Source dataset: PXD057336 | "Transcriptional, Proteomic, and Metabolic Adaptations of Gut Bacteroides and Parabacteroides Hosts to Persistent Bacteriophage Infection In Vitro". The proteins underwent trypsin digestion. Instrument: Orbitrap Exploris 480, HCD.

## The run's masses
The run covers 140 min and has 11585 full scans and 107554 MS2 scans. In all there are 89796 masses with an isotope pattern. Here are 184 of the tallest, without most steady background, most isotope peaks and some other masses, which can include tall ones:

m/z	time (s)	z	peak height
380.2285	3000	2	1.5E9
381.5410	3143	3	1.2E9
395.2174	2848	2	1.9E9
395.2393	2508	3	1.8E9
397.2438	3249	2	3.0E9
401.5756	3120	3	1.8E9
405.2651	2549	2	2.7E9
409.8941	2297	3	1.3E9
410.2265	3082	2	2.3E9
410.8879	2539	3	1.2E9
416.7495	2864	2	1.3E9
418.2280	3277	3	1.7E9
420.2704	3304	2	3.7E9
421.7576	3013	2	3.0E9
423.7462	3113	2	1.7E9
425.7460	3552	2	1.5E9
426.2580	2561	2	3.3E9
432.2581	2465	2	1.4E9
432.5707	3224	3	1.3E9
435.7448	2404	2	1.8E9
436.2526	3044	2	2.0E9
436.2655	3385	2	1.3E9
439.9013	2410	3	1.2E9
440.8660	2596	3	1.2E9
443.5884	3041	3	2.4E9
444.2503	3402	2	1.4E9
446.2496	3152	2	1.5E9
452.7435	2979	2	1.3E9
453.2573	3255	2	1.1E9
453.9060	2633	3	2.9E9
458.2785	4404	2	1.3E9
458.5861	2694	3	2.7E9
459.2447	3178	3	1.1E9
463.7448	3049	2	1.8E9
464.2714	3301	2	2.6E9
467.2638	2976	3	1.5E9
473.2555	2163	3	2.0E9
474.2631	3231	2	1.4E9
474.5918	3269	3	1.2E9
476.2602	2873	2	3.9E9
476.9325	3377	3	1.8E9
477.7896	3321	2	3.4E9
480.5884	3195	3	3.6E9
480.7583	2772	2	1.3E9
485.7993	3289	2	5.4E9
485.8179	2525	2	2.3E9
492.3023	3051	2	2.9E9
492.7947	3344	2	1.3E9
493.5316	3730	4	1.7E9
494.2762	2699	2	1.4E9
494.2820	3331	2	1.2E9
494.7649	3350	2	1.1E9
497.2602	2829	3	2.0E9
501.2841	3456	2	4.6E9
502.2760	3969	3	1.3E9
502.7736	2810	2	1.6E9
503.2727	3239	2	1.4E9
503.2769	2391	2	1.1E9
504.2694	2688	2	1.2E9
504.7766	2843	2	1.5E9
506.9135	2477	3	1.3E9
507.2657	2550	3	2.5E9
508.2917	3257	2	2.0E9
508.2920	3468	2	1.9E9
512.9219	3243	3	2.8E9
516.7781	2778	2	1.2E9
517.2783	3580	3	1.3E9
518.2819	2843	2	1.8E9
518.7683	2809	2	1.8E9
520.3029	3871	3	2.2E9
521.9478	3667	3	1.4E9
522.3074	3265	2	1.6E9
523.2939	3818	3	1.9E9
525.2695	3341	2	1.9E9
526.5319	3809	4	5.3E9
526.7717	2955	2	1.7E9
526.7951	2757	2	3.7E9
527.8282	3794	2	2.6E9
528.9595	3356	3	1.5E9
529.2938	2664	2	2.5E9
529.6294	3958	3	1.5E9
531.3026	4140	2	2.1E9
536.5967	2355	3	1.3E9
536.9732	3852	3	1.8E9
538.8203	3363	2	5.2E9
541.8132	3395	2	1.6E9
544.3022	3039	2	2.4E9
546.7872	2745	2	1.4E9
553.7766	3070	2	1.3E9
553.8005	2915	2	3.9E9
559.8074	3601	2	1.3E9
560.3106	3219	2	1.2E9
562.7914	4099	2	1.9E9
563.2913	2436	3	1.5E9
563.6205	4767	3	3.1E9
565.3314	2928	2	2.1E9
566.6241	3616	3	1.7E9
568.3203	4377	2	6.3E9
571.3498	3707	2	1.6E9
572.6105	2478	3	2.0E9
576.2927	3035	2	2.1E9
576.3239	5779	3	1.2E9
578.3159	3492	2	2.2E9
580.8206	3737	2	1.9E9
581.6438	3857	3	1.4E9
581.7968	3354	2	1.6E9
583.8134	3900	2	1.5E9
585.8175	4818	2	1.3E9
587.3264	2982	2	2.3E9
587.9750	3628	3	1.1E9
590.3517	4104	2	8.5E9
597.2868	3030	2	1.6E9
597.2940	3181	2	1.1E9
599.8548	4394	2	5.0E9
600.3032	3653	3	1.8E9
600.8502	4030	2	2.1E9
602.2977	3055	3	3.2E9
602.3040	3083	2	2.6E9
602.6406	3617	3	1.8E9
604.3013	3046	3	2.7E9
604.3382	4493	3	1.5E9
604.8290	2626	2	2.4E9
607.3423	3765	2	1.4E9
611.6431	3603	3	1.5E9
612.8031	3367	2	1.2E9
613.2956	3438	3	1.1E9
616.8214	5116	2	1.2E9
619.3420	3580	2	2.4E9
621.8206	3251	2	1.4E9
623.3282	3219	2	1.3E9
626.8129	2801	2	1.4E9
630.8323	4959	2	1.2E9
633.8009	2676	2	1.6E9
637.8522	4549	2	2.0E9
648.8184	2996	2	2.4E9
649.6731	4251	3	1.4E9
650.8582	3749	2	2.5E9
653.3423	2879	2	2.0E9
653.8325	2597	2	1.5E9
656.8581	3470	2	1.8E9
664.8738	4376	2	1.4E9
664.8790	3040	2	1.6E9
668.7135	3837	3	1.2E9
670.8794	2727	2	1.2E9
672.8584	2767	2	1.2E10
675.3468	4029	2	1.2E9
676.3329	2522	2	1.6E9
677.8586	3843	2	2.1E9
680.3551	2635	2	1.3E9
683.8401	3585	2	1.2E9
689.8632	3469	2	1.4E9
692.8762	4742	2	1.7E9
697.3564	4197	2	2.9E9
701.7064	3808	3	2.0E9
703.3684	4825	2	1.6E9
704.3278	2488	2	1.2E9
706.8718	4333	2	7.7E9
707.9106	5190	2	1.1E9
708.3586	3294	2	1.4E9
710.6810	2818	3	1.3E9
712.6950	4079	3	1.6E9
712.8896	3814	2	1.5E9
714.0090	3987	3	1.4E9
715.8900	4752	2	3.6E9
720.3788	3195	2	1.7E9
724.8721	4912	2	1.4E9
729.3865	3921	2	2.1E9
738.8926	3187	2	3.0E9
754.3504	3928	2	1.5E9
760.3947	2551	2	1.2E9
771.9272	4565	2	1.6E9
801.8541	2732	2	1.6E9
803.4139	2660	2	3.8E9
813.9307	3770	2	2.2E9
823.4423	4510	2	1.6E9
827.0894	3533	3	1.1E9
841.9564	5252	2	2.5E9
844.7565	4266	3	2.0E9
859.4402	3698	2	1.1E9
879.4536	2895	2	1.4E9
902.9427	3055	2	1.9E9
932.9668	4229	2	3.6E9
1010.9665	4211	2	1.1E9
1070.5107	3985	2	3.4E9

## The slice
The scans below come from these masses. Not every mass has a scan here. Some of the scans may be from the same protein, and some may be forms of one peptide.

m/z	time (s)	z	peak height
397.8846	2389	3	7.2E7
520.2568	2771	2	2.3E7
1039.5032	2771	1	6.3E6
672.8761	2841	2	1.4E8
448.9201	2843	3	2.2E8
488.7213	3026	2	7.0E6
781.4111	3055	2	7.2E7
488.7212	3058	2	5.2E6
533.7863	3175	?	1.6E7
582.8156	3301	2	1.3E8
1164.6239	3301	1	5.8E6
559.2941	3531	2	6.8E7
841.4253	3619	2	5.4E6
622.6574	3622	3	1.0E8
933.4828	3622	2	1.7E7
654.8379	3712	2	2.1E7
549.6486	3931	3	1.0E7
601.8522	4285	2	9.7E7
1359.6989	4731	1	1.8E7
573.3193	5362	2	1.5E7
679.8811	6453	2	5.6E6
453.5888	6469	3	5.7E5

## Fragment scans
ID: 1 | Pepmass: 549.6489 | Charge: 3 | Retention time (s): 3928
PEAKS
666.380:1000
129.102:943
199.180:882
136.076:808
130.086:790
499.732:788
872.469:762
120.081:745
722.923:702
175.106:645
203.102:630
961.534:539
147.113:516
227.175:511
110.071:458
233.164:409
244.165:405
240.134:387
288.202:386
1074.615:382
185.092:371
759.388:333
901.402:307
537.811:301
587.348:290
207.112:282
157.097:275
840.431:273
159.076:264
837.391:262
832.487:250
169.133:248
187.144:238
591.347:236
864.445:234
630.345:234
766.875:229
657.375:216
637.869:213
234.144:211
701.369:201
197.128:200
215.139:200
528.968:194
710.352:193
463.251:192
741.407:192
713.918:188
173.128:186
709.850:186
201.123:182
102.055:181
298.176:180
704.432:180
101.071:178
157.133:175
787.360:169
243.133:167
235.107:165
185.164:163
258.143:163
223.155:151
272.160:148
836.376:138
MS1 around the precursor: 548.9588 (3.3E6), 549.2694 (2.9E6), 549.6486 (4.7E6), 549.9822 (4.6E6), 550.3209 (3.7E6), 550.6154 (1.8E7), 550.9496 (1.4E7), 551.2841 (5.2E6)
Ion assignments: 147.113 y1, 234.144 y2, 463.251 y4, 591.347 y5, 704.432 y6, 832.487 y7, 961.534 y8, 1074.615 y9, 537.811 y9++, 587.348 y10++, 637.869 y11++, 666.380 y12++, 722.923 y13++, 203.102 b2, 129.102 y1-H2O, 130.086 y1-NH3, 657.375 y12-H2O++, 713.918 y13-H2O++, 185.092 b2-H2O, 298.176 b3-H2O, 175.106 a2, 240.134 int GTV-H2O, 258.143 int GTV, 272.160 int TLG, 101.071 Q immonium, 102.055 E immonium
Proposed peptides:
- TTLGTVIEQIKTQSK (prob. 99%)

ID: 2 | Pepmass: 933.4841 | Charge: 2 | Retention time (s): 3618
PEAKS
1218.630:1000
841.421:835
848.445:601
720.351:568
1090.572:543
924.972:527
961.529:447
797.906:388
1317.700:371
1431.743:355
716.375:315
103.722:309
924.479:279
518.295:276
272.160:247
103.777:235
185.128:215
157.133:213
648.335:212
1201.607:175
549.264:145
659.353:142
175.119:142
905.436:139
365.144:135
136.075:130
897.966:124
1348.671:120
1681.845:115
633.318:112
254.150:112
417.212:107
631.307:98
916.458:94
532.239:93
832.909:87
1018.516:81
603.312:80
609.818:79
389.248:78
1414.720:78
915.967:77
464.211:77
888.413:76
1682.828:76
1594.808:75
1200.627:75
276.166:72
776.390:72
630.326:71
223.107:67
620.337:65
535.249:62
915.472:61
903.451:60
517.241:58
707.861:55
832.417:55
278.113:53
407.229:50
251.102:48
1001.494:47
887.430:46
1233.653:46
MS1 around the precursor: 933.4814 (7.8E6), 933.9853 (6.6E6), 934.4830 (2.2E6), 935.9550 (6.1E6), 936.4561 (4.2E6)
Ion assignments: 175.119 y1, 276.166 y2, 389.248 y3, 518.295 y4, 633.318 y5, 720.351 y6, 848.445 y7, 961.529 y8, 1090.572 y9, 1218.630 y10, 609.818 y10++, 1317.700 y11, 659.353 y11++, 1431.743 y12, 716.375 y12++, 1594.808 y13, 797.906 y13++, 1681.845 y14, 841.421 y14++, 897.966 y15++, 185.128 b2, 272.160 b3, 549.264 b5, 648.335 b6, 776.390 b7, 905.436 b8, 1018.516 b9, 1233.653 b11, 1348.671 b12, 1200.627 y10-H2O, 1201.607 y10-NH3, 1414.720 y12-NH3, 707.861 y12-NH3++, 832.417 y14-H2O++, 832.909 y14-NH3++, 254.150 b3-H2O, 417.212 b4-H2O, 532.239 b5-NH3, 630.326 b6-H2O, 631.307 b6-NH3, 887.430 b8-H2O, 888.413 b8-NH3, 1001.494 b9-NH3, 157.133 a2, 620.337 a6, 924.479 p-H2O++, 924.972 p-NH3++, 223.107 int SY-CO, 251.102 int SY, 278.113 int YN, 365.144 int SYN, 464.211 int SYNV, 136.075 Y immonium
Proposed peptides:
- ALSYNVQEIKSDELTR (prob. 99%)

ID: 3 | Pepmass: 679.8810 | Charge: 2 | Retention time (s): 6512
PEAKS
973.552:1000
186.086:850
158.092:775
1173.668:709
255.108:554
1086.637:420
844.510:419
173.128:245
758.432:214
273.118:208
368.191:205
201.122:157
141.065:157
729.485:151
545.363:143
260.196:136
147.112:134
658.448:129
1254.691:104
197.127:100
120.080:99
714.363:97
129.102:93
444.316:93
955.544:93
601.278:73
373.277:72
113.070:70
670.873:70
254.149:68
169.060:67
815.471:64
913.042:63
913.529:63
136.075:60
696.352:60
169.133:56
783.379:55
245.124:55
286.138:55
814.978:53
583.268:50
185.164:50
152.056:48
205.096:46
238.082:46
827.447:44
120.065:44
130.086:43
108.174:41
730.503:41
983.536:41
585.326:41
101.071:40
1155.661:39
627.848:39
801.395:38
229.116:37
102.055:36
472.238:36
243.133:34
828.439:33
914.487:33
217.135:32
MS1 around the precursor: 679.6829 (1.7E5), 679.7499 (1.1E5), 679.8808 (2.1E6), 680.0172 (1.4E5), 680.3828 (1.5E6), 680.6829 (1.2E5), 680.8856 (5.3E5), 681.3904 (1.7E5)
Ion assignments: 147.112 y1, 260.196 y2, 373.277 y3, 444.316 y4, 545.363 y5, 658.448 y6, 729.485 y7, 844.510 y8, 973.552 y9, 1086.637 y10, 1173.668 y11, 186.086 b2, 273.118 b3, 129.102 y1-H2O, 130.086 y1-NH3, 955.544 y9-H2O, 1155.661 y11-H2O, 169.060 b2-NH3, 255.108 b3-H2O, 368.191 b4-H2O, 158.092 a2, 245.124 a3, 670.873 p-H2O++, 173.128 int SI-CO, 201.122 int SI, 243.133 int IE, 102.055 E immonium
Proposed peptides:
- NASIEDALTAILK (prob. 99%)

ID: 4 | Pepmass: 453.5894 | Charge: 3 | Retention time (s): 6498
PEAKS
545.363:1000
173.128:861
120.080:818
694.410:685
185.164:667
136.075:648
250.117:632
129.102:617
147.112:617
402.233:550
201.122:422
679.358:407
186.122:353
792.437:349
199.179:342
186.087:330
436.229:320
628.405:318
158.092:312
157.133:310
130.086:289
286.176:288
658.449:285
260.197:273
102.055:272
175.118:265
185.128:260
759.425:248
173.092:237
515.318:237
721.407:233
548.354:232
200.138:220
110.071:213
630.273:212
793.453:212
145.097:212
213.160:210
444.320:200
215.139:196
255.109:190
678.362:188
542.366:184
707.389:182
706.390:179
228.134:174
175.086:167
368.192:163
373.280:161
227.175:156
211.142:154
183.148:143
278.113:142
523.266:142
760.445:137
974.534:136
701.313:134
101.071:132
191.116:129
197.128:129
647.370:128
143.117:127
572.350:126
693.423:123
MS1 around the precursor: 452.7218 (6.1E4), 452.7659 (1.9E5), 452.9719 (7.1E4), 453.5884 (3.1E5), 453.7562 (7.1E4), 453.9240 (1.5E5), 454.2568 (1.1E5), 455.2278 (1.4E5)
Same neutral mass as scan 3, in a different charge state and at about the same time. Recurring here: that scan's b2, y1, y2, y3, y4, y5 and y6.
Ion assignments: 147.112 y1, 260.197 y2, 373.280 y3, 444.320 y4, 545.363 y5, 658.449 y6, 186.087 b2, 630.273 b6, 701.313 b7, 129.102 y1-H2O, 130.086 y1-NH3, 255.109 b3-H2O, 368.192 b4-H2O, 158.092 a2, 286.176 int ALT, 102.055 E immonium
Proposed peptides:
- NASIEDALTAILK (prob. 99%)

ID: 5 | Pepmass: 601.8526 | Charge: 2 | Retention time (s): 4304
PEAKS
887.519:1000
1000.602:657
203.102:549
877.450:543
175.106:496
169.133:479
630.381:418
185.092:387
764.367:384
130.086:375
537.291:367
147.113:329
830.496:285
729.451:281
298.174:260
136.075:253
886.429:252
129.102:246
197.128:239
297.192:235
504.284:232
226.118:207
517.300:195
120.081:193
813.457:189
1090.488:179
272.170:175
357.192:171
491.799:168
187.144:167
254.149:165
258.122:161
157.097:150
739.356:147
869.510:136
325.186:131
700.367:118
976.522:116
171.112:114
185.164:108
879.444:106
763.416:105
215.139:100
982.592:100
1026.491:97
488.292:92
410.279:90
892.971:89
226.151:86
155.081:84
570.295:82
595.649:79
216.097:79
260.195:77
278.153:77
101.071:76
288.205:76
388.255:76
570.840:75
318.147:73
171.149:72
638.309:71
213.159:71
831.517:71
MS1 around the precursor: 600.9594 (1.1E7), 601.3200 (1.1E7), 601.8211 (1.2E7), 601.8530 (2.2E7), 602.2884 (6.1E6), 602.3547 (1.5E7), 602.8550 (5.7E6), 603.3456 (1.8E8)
Against scan 1, the neutral mass is about 444.23 Da lighter. The peaks in common include that scan's b2 and y1. Moved by the same mass: scan 1's y6 to 260.195 (y2 here), y7 to 388.255 (y3 here), y8 to 517.300 (y4 here), y9 to 630.381 (y5 here).
Ion assignments: 147.113 y1, 260.195 y2, 388.255 y3, 517.300 y4, 630.381 y5, 729.451 y6, 830.496 y7, 887.519 y8, 1000.602 y9, 203.102 b2, 129.102 y1-H2O, 130.086 y1-NH3, 869.510 y8-H2O, 982.592 y9-H2O, 491.799 y9-H2O++, 185.092 b2-H2O, 298.174 b3-H2O, 175.106 a2, 171.112 int LG, 185.164 int VI-CO, 187.144 int TL-CO, 197.128 int TL-H2O, 213.159 int VI, 215.139 int TL, 101.071 Q immonium
Proposed peptides:
- TTLGTVIEQIK (prob. 99%)
Likely also present: AGPVLMEPIM[Oxidation]K (2+, m/z 601.32): 226.118 b3, 325.186 b4, 504.284 y4, 764.367 y6, 877.450 y7, 976.522 y8

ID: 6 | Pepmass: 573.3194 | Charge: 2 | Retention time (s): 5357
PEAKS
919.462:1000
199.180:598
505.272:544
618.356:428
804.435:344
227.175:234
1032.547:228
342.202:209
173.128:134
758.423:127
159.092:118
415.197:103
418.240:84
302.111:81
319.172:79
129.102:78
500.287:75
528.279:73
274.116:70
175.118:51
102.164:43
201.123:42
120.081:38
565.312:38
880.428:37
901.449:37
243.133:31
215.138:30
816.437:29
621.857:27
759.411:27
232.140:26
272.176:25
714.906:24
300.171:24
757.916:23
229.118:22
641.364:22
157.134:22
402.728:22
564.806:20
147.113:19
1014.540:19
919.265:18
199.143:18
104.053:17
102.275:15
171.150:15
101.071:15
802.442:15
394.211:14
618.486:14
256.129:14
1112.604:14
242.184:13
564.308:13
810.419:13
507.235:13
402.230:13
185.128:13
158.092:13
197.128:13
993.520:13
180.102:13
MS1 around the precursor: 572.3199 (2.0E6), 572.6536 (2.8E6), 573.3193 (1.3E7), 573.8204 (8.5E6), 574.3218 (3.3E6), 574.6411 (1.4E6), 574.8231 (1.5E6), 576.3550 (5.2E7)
Ion assignments: 175.118 y1, 232.140 y2, 319.172 y3, 418.240 y4, 505.272 y5, 618.356 y6, 804.435 y7, 919.462 y8, 1032.547 y9, 227.175 b2, 342.202 b3, 528.279 b4, 641.364 b5, 158.092 y1-NH3, 394.211 y7-NH3++, 901.449 y8-H2O, 1014.540 y9-H2O, 199.180 a2, 500.287 a4, 564.308 p-H2O++, 564.806 p-NH3++, 173.128 int LS-CO, 201.123 int LS, 229.118 int LD, 272.176 int WL-CO, 274.116 int DW-CO, 300.171 int WL, 302.111 int DW, 415.197 int LDW, 159.092 W immonium
Proposed peptides:
- ILDWLSVSGR (prob. 99%)

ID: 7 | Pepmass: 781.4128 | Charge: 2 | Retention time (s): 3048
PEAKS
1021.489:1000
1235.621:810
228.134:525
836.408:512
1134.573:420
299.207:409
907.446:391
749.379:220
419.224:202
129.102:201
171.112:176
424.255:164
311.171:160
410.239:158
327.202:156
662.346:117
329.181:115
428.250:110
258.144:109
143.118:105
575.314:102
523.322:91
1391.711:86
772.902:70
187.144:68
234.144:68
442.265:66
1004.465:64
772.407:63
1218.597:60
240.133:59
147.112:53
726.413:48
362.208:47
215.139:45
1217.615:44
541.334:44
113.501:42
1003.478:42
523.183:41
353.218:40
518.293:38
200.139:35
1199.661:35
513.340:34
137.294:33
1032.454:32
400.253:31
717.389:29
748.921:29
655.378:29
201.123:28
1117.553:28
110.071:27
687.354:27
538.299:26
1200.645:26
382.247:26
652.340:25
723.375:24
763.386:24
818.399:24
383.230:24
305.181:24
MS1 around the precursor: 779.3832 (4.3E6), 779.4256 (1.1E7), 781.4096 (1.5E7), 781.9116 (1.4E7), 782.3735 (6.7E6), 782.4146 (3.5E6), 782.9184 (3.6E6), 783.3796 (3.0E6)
Ion assignments: 147.112 y1, 234.144 y2, 305.181 y3, 419.224 y5, 518.293 y6, 575.314 y7, 662.346 y8, 749.379 y9, 836.408 y10, 907.446 y11, 1021.489 y12, 1134.573 y13, 1235.621 y14, 1391.711 y16, 171.112 b2, 228.134 b3, 327.202 b4, 428.250 b5, 541.334 b6, 655.378 b7, 726.413 b8, 129.102 y1-H2O, 818.399 y10-H2O, 1003.478 y12-H2O, 1004.465 y12-NH3, 1117.553 y13-NH3, 1217.615 y14-H2O, 1218.597 y14-NH3, 687.354 y16-H2O++, 410.239 b5-H2O, 523.322 b6-H2O, 143.118 a2, 200.139 a3, 299.207 a4, 400.253 a5, 513.340 a6, 772.407 p-H2O++, 772.902 p-NH3++, 187.144 int TI-CO, 201.123 int VT, 215.139 int TI, 240.133 int GVT-H2O, 258.144 int GVT, 311.171 int TIN-H2O, 329.181 int TIN
Proposed peptides:
- VAGVTINASSSGVGGASK (prob. 99%)

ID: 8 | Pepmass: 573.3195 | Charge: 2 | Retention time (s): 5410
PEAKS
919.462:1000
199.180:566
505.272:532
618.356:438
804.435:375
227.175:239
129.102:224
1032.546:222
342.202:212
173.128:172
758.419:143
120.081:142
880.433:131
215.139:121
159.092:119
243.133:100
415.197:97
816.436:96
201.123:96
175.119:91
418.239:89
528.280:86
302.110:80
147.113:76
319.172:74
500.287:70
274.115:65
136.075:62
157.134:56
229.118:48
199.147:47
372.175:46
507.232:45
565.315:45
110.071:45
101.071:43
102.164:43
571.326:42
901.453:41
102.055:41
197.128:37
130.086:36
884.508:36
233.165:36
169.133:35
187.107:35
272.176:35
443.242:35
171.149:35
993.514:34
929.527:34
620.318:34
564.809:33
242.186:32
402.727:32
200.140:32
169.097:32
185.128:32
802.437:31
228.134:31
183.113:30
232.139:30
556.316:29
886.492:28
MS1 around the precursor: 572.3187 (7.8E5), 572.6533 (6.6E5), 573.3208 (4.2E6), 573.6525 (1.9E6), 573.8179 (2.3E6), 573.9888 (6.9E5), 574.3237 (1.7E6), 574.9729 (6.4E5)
The same precursor as scan 6. The peaks in common include scan 6's y2, y3, y4, y5, y6, y7, y8 and y9.
Ion assignments: 175.119 y1, 232.139 y2, 319.172 y3, 418.239 y4, 505.272 y5, 618.356 y6, 804.435 y7, 919.462 y8, 1032.546 y9, 227.175 b2, 342.202 b3, 528.280 b4, 901.453 y8-H2O, 199.180 a2, 500.287 a4, 564.809 p-NH3++, 169.097 int SV-H2O, 173.128 int LS-CO, 183.113 int LS-H2O, 187.107 int SV, 201.123 int LS, 229.118 int LD, 415.197 int LDW, 159.092 W immonium, 565.315 p-NH3++ 13C
Proposed peptides:
- ILDWLSVSGR (prob. 99%)

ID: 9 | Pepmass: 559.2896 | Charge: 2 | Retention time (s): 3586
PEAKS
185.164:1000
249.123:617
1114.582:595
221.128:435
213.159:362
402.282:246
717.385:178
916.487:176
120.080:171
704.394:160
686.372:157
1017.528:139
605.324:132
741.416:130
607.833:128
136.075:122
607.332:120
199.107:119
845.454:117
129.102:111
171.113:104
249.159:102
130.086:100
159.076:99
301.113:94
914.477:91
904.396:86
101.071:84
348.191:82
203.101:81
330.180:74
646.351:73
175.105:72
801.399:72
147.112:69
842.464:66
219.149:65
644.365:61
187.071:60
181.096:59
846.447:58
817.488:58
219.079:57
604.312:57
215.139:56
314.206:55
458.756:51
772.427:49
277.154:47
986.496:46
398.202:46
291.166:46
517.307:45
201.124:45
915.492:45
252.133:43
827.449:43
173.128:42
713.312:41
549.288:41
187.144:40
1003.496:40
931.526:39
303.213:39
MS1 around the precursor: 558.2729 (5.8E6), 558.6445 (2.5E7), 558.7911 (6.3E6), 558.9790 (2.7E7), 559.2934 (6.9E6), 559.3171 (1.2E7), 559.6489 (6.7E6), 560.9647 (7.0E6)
Ion assignments: 147.112 y1, 291.166 y3, 605.324 y6, 704.394 y7, 817.488 y8, 931.526 y9, 187.071 b2, 301.113 b3, 129.102 y1-H2O, 130.086 y1-NH3, 686.372 y7-H2O, 159.076 a2
Proposed peptides:
- DANLVNSLSGK (prob. 90%)
Likely also present: LVTFVPTAQAEDVRK (3+, m/z 558.65): 213.159 b2, 303.213 y2, 314.206 b3, 402.282 y3, 517.307 y4, 646.351 y5, 717.385 y6, 916.487 y8, 1017.528 y9, 1114.582 y10

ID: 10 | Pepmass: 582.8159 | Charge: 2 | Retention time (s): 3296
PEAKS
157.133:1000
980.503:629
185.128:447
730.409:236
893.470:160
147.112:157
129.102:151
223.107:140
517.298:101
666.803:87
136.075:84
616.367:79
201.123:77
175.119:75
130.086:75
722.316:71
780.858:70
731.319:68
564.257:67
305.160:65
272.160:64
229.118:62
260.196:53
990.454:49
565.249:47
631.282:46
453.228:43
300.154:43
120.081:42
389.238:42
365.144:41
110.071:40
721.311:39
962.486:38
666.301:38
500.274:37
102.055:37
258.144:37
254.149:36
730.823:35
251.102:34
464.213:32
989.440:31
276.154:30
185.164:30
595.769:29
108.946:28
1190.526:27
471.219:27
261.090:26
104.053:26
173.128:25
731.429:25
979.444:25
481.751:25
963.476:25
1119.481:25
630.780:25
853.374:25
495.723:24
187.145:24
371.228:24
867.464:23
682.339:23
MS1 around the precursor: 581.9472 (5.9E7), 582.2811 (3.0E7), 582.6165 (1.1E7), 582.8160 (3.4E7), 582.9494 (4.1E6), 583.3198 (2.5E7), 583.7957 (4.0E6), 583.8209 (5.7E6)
Compared with scan 2, the neutral mass is about 701.34 Da lighter. The peaks in common include that scan's b2 and b3. Moved by the same mass: scan 2's y7 to 147.112 (y1 here), y8 to 260.196 (y2 here), y9 to 389.238 (y3 here), y10 to 517.298 (y4 here), y11 to 616.367 (y5 here).
Ion assignments: 147.112 y1, 260.196 y2, 389.238 y3, 517.298 y4, 616.367 y5, 730.409 y6, 893.470 y7, 980.503 y8, 185.128 b2, 272.160 b3, 129.102 y1-H2O, 130.086 y1-NH3, 371.228 y3-H2O, 500.274 y4-NH3, 962.486 y8-H2O, 963.476 y8-NH3, 481.751 y8-H2O++, 254.149 b3-H2O, 157.133 a2, 173.128 int LS-CO, 201.123 int LS, 223.107 int SY-CO, 251.102 int SY, 365.144 int SYN, 464.213 int SYNV, 471.219 int NVQE, 102.055 E immonium, 136.075 Y immonium
Proposed peptides:
- ALSYNVQEIK (prob. 99%)

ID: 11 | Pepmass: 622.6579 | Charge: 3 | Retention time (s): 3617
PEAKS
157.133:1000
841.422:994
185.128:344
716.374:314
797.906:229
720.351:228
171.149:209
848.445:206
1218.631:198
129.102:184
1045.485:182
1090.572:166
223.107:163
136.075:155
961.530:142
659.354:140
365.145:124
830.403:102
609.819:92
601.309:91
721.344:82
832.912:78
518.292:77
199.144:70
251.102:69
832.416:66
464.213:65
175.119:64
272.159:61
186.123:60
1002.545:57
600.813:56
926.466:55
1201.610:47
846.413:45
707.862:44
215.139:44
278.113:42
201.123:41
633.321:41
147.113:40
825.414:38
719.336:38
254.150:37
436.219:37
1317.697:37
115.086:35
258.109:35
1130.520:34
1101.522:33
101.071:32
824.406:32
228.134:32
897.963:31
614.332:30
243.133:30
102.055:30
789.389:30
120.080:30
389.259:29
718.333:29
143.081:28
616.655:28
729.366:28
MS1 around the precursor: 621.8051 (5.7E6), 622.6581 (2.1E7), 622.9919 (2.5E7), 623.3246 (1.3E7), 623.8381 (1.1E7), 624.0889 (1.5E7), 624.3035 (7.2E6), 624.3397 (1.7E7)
Same neutral mass as scan 2, in a different charge state and at about the same time. Recurring here: that scan's y10, y10++, y11, y11++, y12++, y13++, y14++ and y15++.
Ion assignments: 175.119 y1, 518.292 y4, 633.321 y5, 720.351 y6, 848.445 y7, 961.530 y8, 1090.572 y9, 1218.631 y10, 609.819 y10++, 1317.697 y11, 659.354 y11++, 716.374 y12++, 797.906 y13++, 841.422 y14++, 897.963 y15++, 185.128 b2, 272.159 b3, 186.123 y3-H2O++, 1201.610 y10-NH3, 600.813 y10-H2O++, 601.309 y10-NH3++, 707.862 y12-NH3++, 789.389 y13-NH3++, 832.416 y14-H2O++, 832.912 y14-NH3++, 254.150 b3-H2O, 157.133 a2, 616.655 p-H2O+++, 201.123 int LS, 215.139 int LT, 223.107 int SY-CO, 228.134 int VQ, 243.133 int EI, 251.102 int SY, 258.109 int QE, 278.113 int YN, 365.145 int SYN, 464.213 int SYNV, 101.071 Q immonium, 102.055 E immonium, 136.075 Y immonium
Proposed peptides:
- ALSYNVQEIKSDELTR (prob. 99%)

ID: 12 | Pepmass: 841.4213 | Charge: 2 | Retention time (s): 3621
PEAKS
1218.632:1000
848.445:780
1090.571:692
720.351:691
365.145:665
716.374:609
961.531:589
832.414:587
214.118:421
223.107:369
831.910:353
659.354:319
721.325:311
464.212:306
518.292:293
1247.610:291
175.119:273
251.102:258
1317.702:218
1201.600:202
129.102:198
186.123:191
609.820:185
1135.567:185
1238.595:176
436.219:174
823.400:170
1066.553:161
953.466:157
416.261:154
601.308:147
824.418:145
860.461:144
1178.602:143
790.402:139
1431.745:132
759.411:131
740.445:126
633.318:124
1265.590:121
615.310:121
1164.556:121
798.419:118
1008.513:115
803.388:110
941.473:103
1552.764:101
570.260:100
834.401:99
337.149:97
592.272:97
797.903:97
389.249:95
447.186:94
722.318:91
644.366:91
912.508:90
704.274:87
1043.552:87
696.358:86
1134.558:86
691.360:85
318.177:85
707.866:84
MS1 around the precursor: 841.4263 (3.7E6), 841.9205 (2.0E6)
Against scan 11, this peptide measures about 184.12 Da lighter. Shared peaks include scan 11's y8, y9, y10, y10++, y11, y11++, y12++ and y13++.
Ion assignments: 175.119 y1, 389.249 y3, 518.292 y4, 633.318 y5, 720.351 y6, 848.445 y7, 961.531 y8, 1090.571 y9, 1218.632 y10, 609.820 y10++, 1317.702 y11, 659.354 y11++, 1431.745 y12, 716.374 y12++, 797.903 y13++, 251.102 b2, 365.145 b3, 464.212 b4, 592.272 b5, 834.401 b7, 1164.556 b10, 615.310 y5-H2O, 1201.600 y10-NH3, 601.308 y10-NH3++, 707.866 y12-NH3++, 447.186 b4-NH3, 223.107 a2, 337.149 a3, 436.219 a4, 832.414 p-H2O++, 186.123 int NV-CO, 214.118 int NV
Proposed peptides:
- SYNVQEIKSDELTR (prob. 99%)

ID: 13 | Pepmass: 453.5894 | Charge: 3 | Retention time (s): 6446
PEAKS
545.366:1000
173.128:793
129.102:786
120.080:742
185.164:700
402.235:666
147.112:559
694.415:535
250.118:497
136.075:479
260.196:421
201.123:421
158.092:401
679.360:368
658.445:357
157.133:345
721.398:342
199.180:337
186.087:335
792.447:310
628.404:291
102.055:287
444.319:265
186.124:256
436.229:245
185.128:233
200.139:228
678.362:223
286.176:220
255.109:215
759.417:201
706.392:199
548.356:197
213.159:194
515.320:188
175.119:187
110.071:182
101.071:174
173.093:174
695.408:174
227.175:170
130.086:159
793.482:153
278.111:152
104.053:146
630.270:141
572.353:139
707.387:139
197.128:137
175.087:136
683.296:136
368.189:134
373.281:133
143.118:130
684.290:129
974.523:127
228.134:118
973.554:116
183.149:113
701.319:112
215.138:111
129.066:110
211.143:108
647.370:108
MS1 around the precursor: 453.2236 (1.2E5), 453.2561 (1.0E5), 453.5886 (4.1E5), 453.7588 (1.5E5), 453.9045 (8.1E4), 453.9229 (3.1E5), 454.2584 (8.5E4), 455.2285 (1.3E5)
Same precursor as scan 4. Recurring here: that scan's b6, b7, y1, y2, y3, y4, y5 and y6.
Ion assignments: 147.112 y1, 260.196 y2, 373.281 y3, 444.319 y4, 545.366 y5, 658.445 y6, 973.554 y9, 186.087 b2, 630.270 b6, 701.319 b7, 129.102 y1-H2O, 130.086 y1-NH3, 255.109 b3-H2O, 368.189 b4-H2O, 683.296 b7-H2O, 684.290 b7-NH3, 158.092 a2, 286.176 int ALT, 102.055 E immonium
Proposed peptides:
- NASIEDALTAILK (prob. 99%)

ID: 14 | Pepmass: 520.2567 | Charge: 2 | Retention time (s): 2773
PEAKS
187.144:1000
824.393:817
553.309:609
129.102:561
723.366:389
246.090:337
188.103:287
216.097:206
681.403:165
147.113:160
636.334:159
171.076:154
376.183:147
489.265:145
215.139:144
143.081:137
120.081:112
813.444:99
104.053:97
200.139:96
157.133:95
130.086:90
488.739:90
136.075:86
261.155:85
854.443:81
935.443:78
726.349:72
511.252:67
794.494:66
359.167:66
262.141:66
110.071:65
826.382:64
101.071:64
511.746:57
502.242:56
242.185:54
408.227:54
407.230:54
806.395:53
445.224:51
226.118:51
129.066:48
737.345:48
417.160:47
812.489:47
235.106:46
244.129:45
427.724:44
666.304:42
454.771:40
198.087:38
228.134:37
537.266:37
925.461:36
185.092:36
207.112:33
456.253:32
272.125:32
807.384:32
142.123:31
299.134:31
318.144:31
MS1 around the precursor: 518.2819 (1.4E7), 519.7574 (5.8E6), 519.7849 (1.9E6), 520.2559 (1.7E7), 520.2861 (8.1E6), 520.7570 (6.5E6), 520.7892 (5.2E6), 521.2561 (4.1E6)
Ion assignments: 147.113 y1, 262.141 y2, 376.183 y3, 489.265 y4, 636.334 y5, 723.366 y6, 925.461 y8, 216.097 b2, 129.102 y1-H2O, 130.086 y1-NH3, 244.129 y2-H2O, 806.395 y7-H2O, 807.384 y7-NH3, 198.087 b2-H2O, 299.134 b3-H2O, 188.103 a2, 511.252 p-H2O++, 511.746 p-NH3++, 120.081 F immonium
Proposed peptides:
- NTTSFLNDK (prob. 99%)
Likely also present: TISAEEFNK (2+, m/z 519.76): 215.139 b2, 261.155 y2, 408.227 y3, 537.266 y4, 666.304 y5, 737.345 y6

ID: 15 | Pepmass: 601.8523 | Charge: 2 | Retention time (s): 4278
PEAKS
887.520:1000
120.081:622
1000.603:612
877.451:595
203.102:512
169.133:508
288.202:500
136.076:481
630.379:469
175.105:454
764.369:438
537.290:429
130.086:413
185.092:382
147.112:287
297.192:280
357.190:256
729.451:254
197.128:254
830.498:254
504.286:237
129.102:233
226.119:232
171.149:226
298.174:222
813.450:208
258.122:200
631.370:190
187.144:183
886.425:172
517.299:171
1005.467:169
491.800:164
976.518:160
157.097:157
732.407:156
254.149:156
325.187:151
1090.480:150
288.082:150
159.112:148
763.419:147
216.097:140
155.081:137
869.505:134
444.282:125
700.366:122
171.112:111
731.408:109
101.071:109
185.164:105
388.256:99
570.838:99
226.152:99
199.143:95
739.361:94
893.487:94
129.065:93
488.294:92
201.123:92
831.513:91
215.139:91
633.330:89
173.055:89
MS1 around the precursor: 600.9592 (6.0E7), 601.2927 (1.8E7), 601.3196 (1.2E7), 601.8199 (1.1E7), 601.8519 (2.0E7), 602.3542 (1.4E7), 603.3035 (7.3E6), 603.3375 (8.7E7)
The same precursor as scan 5 and at about the same time. Recurring here: that scan's y1, y3, y4, y5, y6, y7, y8 and y9.
Ion assignments: 147.112 y1, 388.256 y3, 517.299 y4, 630.379 y5, 729.451 y6, 830.498 y7, 887.520 y8, 1000.603 y9, 203.102 b2, 129.102 y1-H2O, 130.086 y1-NH3, 869.505 y8-H2O, 491.800 y9-H2O++, 185.092 b2-H2O, 298.174 b3-H2O, 175.105 a2, 101.071 Q immonium
Proposed peptides:
- TTLGTVIEQIK (prob. 99%)
Likely also present: AGPVLMEPIM[Oxidation]K (2+, m/z 601.32): 129.065 b2, 226.119 b3, 325.187 b4, 504.286 y4, 633.330 y5, 764.369 y6, 877.451 y7, 976.518 y8

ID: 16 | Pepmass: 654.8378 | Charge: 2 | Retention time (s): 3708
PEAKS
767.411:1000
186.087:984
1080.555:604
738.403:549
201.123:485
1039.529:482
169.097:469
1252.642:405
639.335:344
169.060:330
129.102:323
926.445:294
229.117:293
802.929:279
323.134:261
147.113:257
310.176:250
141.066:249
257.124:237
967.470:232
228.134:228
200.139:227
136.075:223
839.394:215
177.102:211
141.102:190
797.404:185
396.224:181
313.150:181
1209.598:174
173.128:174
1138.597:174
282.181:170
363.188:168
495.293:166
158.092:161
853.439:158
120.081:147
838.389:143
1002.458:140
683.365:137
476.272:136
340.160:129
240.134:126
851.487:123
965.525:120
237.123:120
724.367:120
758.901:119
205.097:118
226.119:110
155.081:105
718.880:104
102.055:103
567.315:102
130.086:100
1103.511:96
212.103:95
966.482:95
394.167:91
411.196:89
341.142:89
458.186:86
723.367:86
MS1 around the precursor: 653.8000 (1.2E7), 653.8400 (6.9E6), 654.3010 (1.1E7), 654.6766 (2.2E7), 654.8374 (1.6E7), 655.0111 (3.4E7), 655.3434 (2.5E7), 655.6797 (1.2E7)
Ion assignments: 147.113 y1, 363.188 y3, 476.272 y4, 639.335 y5, 738.403 y6, 851.487 y7, 965.525 y8, 1080.555 y9, 1209.598 y10, 229.117 b2, 458.186 b4, 129.102 y1-H2O, 130.086 y1-NH3, 201.123 a2, 102.055 E immonium, 136.075 Y immonium
Proposed peptides:
- VEDNIVYLSEK (prob. 99%)
Likely also present: ANATAPAINVLETEKEYK (3+, m/z 654.68): 186.087 b2, 257.124 b3, 310.176 y2, 567.315 y4, 797.404 y6, 926.445 y7, 1039.529 y8, 1138.597 y9, 1252.642 y10

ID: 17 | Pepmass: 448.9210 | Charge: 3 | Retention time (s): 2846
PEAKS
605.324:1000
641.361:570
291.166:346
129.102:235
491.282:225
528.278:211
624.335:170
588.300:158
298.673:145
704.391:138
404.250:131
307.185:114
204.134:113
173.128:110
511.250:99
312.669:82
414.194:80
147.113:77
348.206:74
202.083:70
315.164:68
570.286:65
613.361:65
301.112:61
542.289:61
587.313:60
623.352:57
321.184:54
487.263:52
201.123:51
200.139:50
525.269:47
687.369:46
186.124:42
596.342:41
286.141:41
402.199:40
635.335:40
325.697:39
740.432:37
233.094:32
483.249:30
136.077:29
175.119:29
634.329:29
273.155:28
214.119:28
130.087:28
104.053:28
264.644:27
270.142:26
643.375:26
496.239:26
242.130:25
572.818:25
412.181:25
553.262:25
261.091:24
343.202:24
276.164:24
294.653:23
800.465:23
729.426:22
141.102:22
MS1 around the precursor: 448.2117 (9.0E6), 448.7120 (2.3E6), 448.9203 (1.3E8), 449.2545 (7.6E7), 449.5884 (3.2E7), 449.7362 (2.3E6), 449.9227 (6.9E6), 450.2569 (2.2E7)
Against scan 9, the neutral mass is about 227.18 Da heavier. Recurring here: that scan's y1, y3, y6 and y7. Moved by the same mass: that scan's b3 to 528.278 (b5 here).
Ion assignments: 147.113 y1, 204.134 y2, 291.166 y3, 404.250 y4, 491.282 y5, 605.324 y6, 704.391 y7, 528.278 b5, 264.644 b5++, 641.361 b6, 321.184 b6++, 740.432 b7, 129.102 y1-H2O, 130.087 y1-NH3, 186.124 y2-H2O, 273.155 y3-H2O, 587.313 y6-H2O, 588.300 y6-NH3, 294.653 y6-NH3++, 687.369 y7-NH3, 511.250 b5-NH3, 624.335 b6-NH3, 312.669 b6-NH3++, 173.128 int SL-CO, 201.123 int SL, 202.083 int NS, 214.119 int VN, 301.112 int DAN, 315.164 int KDA, 402.199 int NSLS
Proposed peptides:
- VKDANLVNSLSGK (prob. 99%)

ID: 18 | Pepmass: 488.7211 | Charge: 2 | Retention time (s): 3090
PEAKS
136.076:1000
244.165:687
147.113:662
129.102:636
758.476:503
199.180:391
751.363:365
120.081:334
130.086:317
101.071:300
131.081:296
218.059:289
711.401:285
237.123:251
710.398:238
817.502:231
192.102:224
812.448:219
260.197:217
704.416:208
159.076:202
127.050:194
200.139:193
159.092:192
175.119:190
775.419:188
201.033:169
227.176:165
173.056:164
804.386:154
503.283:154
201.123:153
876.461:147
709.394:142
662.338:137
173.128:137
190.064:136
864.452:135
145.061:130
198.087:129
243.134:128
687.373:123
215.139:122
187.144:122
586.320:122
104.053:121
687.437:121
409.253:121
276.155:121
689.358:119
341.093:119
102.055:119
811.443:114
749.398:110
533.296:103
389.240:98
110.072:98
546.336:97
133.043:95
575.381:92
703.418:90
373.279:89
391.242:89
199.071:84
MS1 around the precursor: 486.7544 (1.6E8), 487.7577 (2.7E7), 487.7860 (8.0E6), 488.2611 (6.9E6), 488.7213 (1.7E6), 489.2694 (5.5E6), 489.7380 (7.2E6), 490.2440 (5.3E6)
Ion assignments: 147.113 y1, 260.197 y2, 389.240 y3, 503.283 y4, 689.358 y5, 804.386 y6, 173.056 b2, 129.102 y1-H2O, 130.086 y1-NH3, 145.061 a2, 102.055 E immonium, 159.092 W immonium
Proposed peptides:
- GDDWNEIK (prob. 99%)

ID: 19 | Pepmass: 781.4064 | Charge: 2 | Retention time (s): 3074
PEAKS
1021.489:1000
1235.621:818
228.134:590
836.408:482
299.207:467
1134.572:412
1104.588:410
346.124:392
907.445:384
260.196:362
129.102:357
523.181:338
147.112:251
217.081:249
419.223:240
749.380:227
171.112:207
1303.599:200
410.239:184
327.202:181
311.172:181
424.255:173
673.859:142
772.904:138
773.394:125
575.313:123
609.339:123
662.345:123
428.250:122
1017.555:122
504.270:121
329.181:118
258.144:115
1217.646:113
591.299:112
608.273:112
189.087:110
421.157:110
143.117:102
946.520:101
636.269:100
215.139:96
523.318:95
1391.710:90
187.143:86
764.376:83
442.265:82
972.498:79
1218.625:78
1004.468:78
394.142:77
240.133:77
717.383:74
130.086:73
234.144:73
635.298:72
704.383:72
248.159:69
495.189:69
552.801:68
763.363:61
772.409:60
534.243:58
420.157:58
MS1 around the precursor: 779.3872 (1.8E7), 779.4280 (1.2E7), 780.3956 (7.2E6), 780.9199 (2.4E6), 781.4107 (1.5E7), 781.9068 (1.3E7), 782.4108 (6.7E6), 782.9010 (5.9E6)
Same precursor as scan 7 and at about the same time. Recurring here: that scan's y8, y9, y10, y11, y12, y13, y14 and y16.
Ion assignments: 147.112 y1, 234.144 y2, 419.223 y5, 575.313 y7, 662.345 y8, 749.380 y9, 836.408 y10, 907.445 y11, 1021.489 y12, 1134.572 y13, 1235.621 y14, 1391.710 y16, 171.112 b2, 228.134 b3, 327.202 b4, 428.250 b5, 129.102 y1-H2O, 130.086 y1-NH3, 1004.468 y12-NH3, 410.239 b5-H2O, 523.318 b6-H2O, 143.117 a2, 299.207 a4, 772.409 p-H2O++, 772.904 p-NH3++, 187.143 int TI-CO, 215.139 int TI, 240.133 int GVT-H2O, 258.144 int GVT, 311.172 int TIN-H2O, 329.181 int TIN
Proposed peptides:
- VAGVTINASSSGVGGASK (prob. 90%)

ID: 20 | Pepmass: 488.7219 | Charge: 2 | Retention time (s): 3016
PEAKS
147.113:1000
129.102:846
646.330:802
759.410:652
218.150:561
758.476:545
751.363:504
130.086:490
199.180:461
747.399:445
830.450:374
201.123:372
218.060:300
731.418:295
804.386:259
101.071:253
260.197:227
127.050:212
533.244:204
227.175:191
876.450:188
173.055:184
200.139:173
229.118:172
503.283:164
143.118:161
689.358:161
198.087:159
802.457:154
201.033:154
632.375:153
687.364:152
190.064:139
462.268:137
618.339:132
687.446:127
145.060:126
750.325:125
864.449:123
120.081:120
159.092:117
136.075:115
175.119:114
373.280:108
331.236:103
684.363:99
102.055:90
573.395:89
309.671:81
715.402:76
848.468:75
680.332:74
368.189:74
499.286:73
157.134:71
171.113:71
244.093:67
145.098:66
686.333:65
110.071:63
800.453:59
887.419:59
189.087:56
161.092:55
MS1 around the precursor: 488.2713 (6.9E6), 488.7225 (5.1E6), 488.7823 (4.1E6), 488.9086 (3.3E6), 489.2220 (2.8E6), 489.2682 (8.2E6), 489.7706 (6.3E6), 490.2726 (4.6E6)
Same precursor as scan 18. The peaks in common include scan 18's b2, y1, y2, y4, y5 and y6.
Ion assignments: 147.113 y1, 260.197 y2, 503.283 y4, 689.358 y5, 804.386 y6, 173.055 b2, 129.102 y1-H2O, 130.086 y1-NH3, 145.060 a2, 102.055 E immonium, 159.092 W immonium
Proposed peptides:
- GDDWNEIK (prob. 99%)

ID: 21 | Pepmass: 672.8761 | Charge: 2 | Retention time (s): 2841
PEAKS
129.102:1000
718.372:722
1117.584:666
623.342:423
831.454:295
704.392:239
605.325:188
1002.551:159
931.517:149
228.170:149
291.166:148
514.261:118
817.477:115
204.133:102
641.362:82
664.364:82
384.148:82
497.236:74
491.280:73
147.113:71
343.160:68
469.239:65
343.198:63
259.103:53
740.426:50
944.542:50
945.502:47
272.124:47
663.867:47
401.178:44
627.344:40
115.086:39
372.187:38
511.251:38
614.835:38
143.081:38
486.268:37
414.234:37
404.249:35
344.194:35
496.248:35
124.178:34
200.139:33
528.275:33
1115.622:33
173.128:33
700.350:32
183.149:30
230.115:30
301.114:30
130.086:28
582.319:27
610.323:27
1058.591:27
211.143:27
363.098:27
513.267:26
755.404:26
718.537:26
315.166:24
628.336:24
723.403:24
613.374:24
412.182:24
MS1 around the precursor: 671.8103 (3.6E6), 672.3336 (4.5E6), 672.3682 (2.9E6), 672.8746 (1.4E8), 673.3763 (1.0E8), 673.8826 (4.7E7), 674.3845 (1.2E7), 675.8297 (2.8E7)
Same neutral mass as scan 17, in a different charge state and at about the same time. Recurring here: scan 17's b7, y1, y2, y3, y4, y5, y6 and y7.
Ion assignments: 147.113 y1, 204.133 y2, 291.166 y3, 404.249 y4, 491.280 y5, 605.325 y6, 704.392 y7, 817.477 y8, 931.517 y9, 1002.551 y10, 1117.584 y11, 623.342 y12++, 228.170 b2, 343.198 b3, 414.234 b4, 528.275 b5, 641.362 b6, 740.426 b7, 129.102 y1-H2O, 130.086 y1-NH3, 614.835 y12-NH3++, 211.143 b2-NH3, 511.251 b5-NH3, 723.403 b7-NH3, 663.867 p-H2O++, 664.364 p-NH3++, 301.114 int DAN, 315.166 int KDA
Proposed peptides:
- VKDANLVNSLSGK (prob. 99%)
Likely also present: AASGNIIPSSTGAAK (2+, m/z 672.85): 143.081 b2, 230.115 b3, 401.178 b5, 514.261 b6, 627.344 b7, 718.372 y8, 831.454 y9, 944.542 y10

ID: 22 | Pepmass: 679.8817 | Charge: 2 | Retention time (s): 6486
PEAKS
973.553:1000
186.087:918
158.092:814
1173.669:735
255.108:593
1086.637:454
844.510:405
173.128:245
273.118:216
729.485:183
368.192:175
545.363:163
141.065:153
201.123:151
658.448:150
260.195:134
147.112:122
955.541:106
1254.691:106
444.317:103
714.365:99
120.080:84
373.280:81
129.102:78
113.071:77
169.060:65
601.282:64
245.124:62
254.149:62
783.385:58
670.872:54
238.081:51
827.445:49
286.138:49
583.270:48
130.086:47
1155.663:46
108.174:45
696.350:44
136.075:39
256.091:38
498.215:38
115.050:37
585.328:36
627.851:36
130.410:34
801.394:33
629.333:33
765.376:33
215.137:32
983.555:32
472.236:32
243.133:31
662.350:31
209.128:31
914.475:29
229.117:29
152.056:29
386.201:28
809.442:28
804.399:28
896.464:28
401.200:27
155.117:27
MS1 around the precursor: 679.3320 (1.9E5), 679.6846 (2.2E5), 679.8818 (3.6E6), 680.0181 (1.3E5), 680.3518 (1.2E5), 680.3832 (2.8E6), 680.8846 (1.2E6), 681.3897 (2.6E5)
The same precursor as scan 3 and at about the same time. The peaks in common include scan 3's y4, y5, y6, y7, y8, y9, y10 and y11.
Ion assignments: 147.112 y1, 260.195 y2, 373.280 y3, 444.317 y4, 545.363 y5, 658.448 y6, 729.485 y7, 844.510 y8, 973.553 y9, 1086.637 y10, 1173.669 y11, 186.087 b2, 273.118 b3, 386.201 b4, 129.102 y1-H2O, 130.086 y1-NH3, 955.541 y9-H2O, 1155.663 y11-H2O, 169.060 b2-NH3, 255.108 b3-H2O, 256.091 b3-NH3, 368.192 b4-H2O, 498.215 b5-NH3, 158.092 a2, 245.124 a3, 670.872 p-H2O++, 173.128 int SI-CO, 201.123 int SI, 215.137 int LT, 243.133 int IE, 401.200 int ASIE
Proposed peptides:
- NASIEDALTAILK (prob. 99%)

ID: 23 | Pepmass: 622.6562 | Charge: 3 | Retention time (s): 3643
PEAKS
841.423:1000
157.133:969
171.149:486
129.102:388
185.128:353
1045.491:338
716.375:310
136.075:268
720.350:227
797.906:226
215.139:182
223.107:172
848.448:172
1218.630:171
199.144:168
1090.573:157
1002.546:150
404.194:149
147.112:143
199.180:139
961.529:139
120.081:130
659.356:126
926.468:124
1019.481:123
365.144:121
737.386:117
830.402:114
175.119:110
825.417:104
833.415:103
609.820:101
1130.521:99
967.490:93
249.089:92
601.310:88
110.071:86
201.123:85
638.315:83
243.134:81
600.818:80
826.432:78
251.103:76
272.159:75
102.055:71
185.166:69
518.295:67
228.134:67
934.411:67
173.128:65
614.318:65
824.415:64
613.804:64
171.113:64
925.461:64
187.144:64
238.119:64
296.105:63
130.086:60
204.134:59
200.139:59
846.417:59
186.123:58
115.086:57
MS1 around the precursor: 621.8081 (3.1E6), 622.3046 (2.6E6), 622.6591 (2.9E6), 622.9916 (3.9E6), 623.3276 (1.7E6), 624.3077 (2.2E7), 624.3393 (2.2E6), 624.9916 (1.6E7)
Same precursor as scan 11 and at about the same time. The peaks in common include scan 11's y8, y9, y10, y10++, y11++, y12++, y13++ and y14++.
Ion assignments: 175.119 y1, 518.295 y4, 720.350 y6, 848.448 y7, 961.529 y8, 1090.573 y9, 1218.630 y10, 609.820 y10++, 659.356 y11++, 716.375 y12++, 797.906 y13++, 841.423 y14++, 185.128 b2, 272.159 b3, 186.123 y3-H2O++, 600.818 y10-H2O++, 601.310 y10-NH3++, 157.133 a2, 173.128 int LS-CO, 187.144 int LT-CO, 200.139 int VQ-CO, 201.123 int LS, 215.139 int LT, 223.107 int SY-CO, 228.134 int VQ, 243.134 int EI, 251.103 int SY, 365.144 int SYN, 102.055 E immonium, 136.075 Y immonium
Proposed peptides:
- ALSYNVQEIKSDELTR (prob. 99%)
Likely also present: IGM[Oxidation]TSVFSAEGK (2+, m/z 621.80): 147.112 y1, 171.113 b2, 204.134 y2, 638.315 y6, 737.386 y7, 824.415 y8, 925.461 y9

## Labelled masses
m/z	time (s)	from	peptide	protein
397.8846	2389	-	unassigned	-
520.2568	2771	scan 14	NTTSFLNDK	SusC/RagA family TonB-linked outer membrane protein (A0A3E4L0X7)
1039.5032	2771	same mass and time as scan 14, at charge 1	NTTSFLNDK	SusC/RagA family TonB-linked outer membrane protein (A0A3E4L0X7)
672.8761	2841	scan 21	VKDANLVNSLSGK	SusC/RagA family TonB-linked outer membrane protein (A0A3E4L0X7)
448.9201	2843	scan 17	VKDANLVNSLSGK	SusC/RagA family TonB-linked outer membrane protein (A0A3E4L0X7)
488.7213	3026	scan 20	GDDWNEIK	SusC/RagA family TonB-linked outer membrane protein (A0A3E4L0X7)
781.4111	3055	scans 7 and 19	VAGVTINASSSGVGGASK	SusC/RagA family TonB-linked outer membrane protein (A0A3E4L0X7)
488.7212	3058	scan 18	GDDWNEIK	SusC/RagA family TonB-linked outer membrane protein (A0A3E4L0X7)
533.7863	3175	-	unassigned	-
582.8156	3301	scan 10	ALSYNVQEIK	SusC/RagA family TonB-linked outer membrane protein (A0A3E4L0X7)
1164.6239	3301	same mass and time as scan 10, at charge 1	ALSYNVQEIK	SusC/RagA family TonB-linked outer membrane protein (A0A3E4L0X7)
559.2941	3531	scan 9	DANLVNSLSGK	SusC/RagA family TonB-linked outer membrane protein (A0A3E4L0X7)
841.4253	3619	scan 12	SYNVQEIKSDELTR	SusC/RagA family TonB-linked outer membrane protein (A0A3E4L0X7)
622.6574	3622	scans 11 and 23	ALSYNVQEIKSDELTR	SusC/RagA family TonB-linked outer membrane protein (A0A3E4L0X7)
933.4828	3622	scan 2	ALSYNVQEIKSDELTR	SusC/RagA family TonB-linked outer membrane protein (A0A3E4L0X7)
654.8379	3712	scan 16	VEDNIVYLSEK	SusC/RagA family TonB-linked outer membrane protein (A0A3E4L0X7)
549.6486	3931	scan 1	TTLGTVIEQIKTQSK	SusC/RagA family TonB-linked outer membrane protein (A0A3E4L0X7)
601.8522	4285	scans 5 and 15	TTLGTVIEQIK	SusC/RagA family TonB-linked outer membrane protein (A0A3E4L0X7)
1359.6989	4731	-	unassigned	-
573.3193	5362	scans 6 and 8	ILDWLSVSGR	SusC/RagA family TonB-linked outer membrane protein (A0A3E4L0X7)
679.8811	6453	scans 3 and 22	NASIEDALTAILK	SusC/RagA family TonB-linked outer membrane protein (A0A3E4L0X7)
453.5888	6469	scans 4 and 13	NASIEDALTAILK	SusC/RagA family TonB-linked outer membrane protein (A0A3E4L0X7)

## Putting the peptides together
- Scans 1, 2, 3, 4, 5, 6, 7, 8, 9, 10, 11, 12, 13, 14, 15, 16, 17, 18, 19, 20, 21, 22 and 23: 13 peptides of SusC/RagA family TonB-linked outer membrane protein (DWZ32_19145, A0A3E4L0X7, Bacteroides intestinalis). These scans cover residues 40-54, 75-87, 95-105, 212-258, 452-460, 496-503 and 557-566 of its 1114 residues.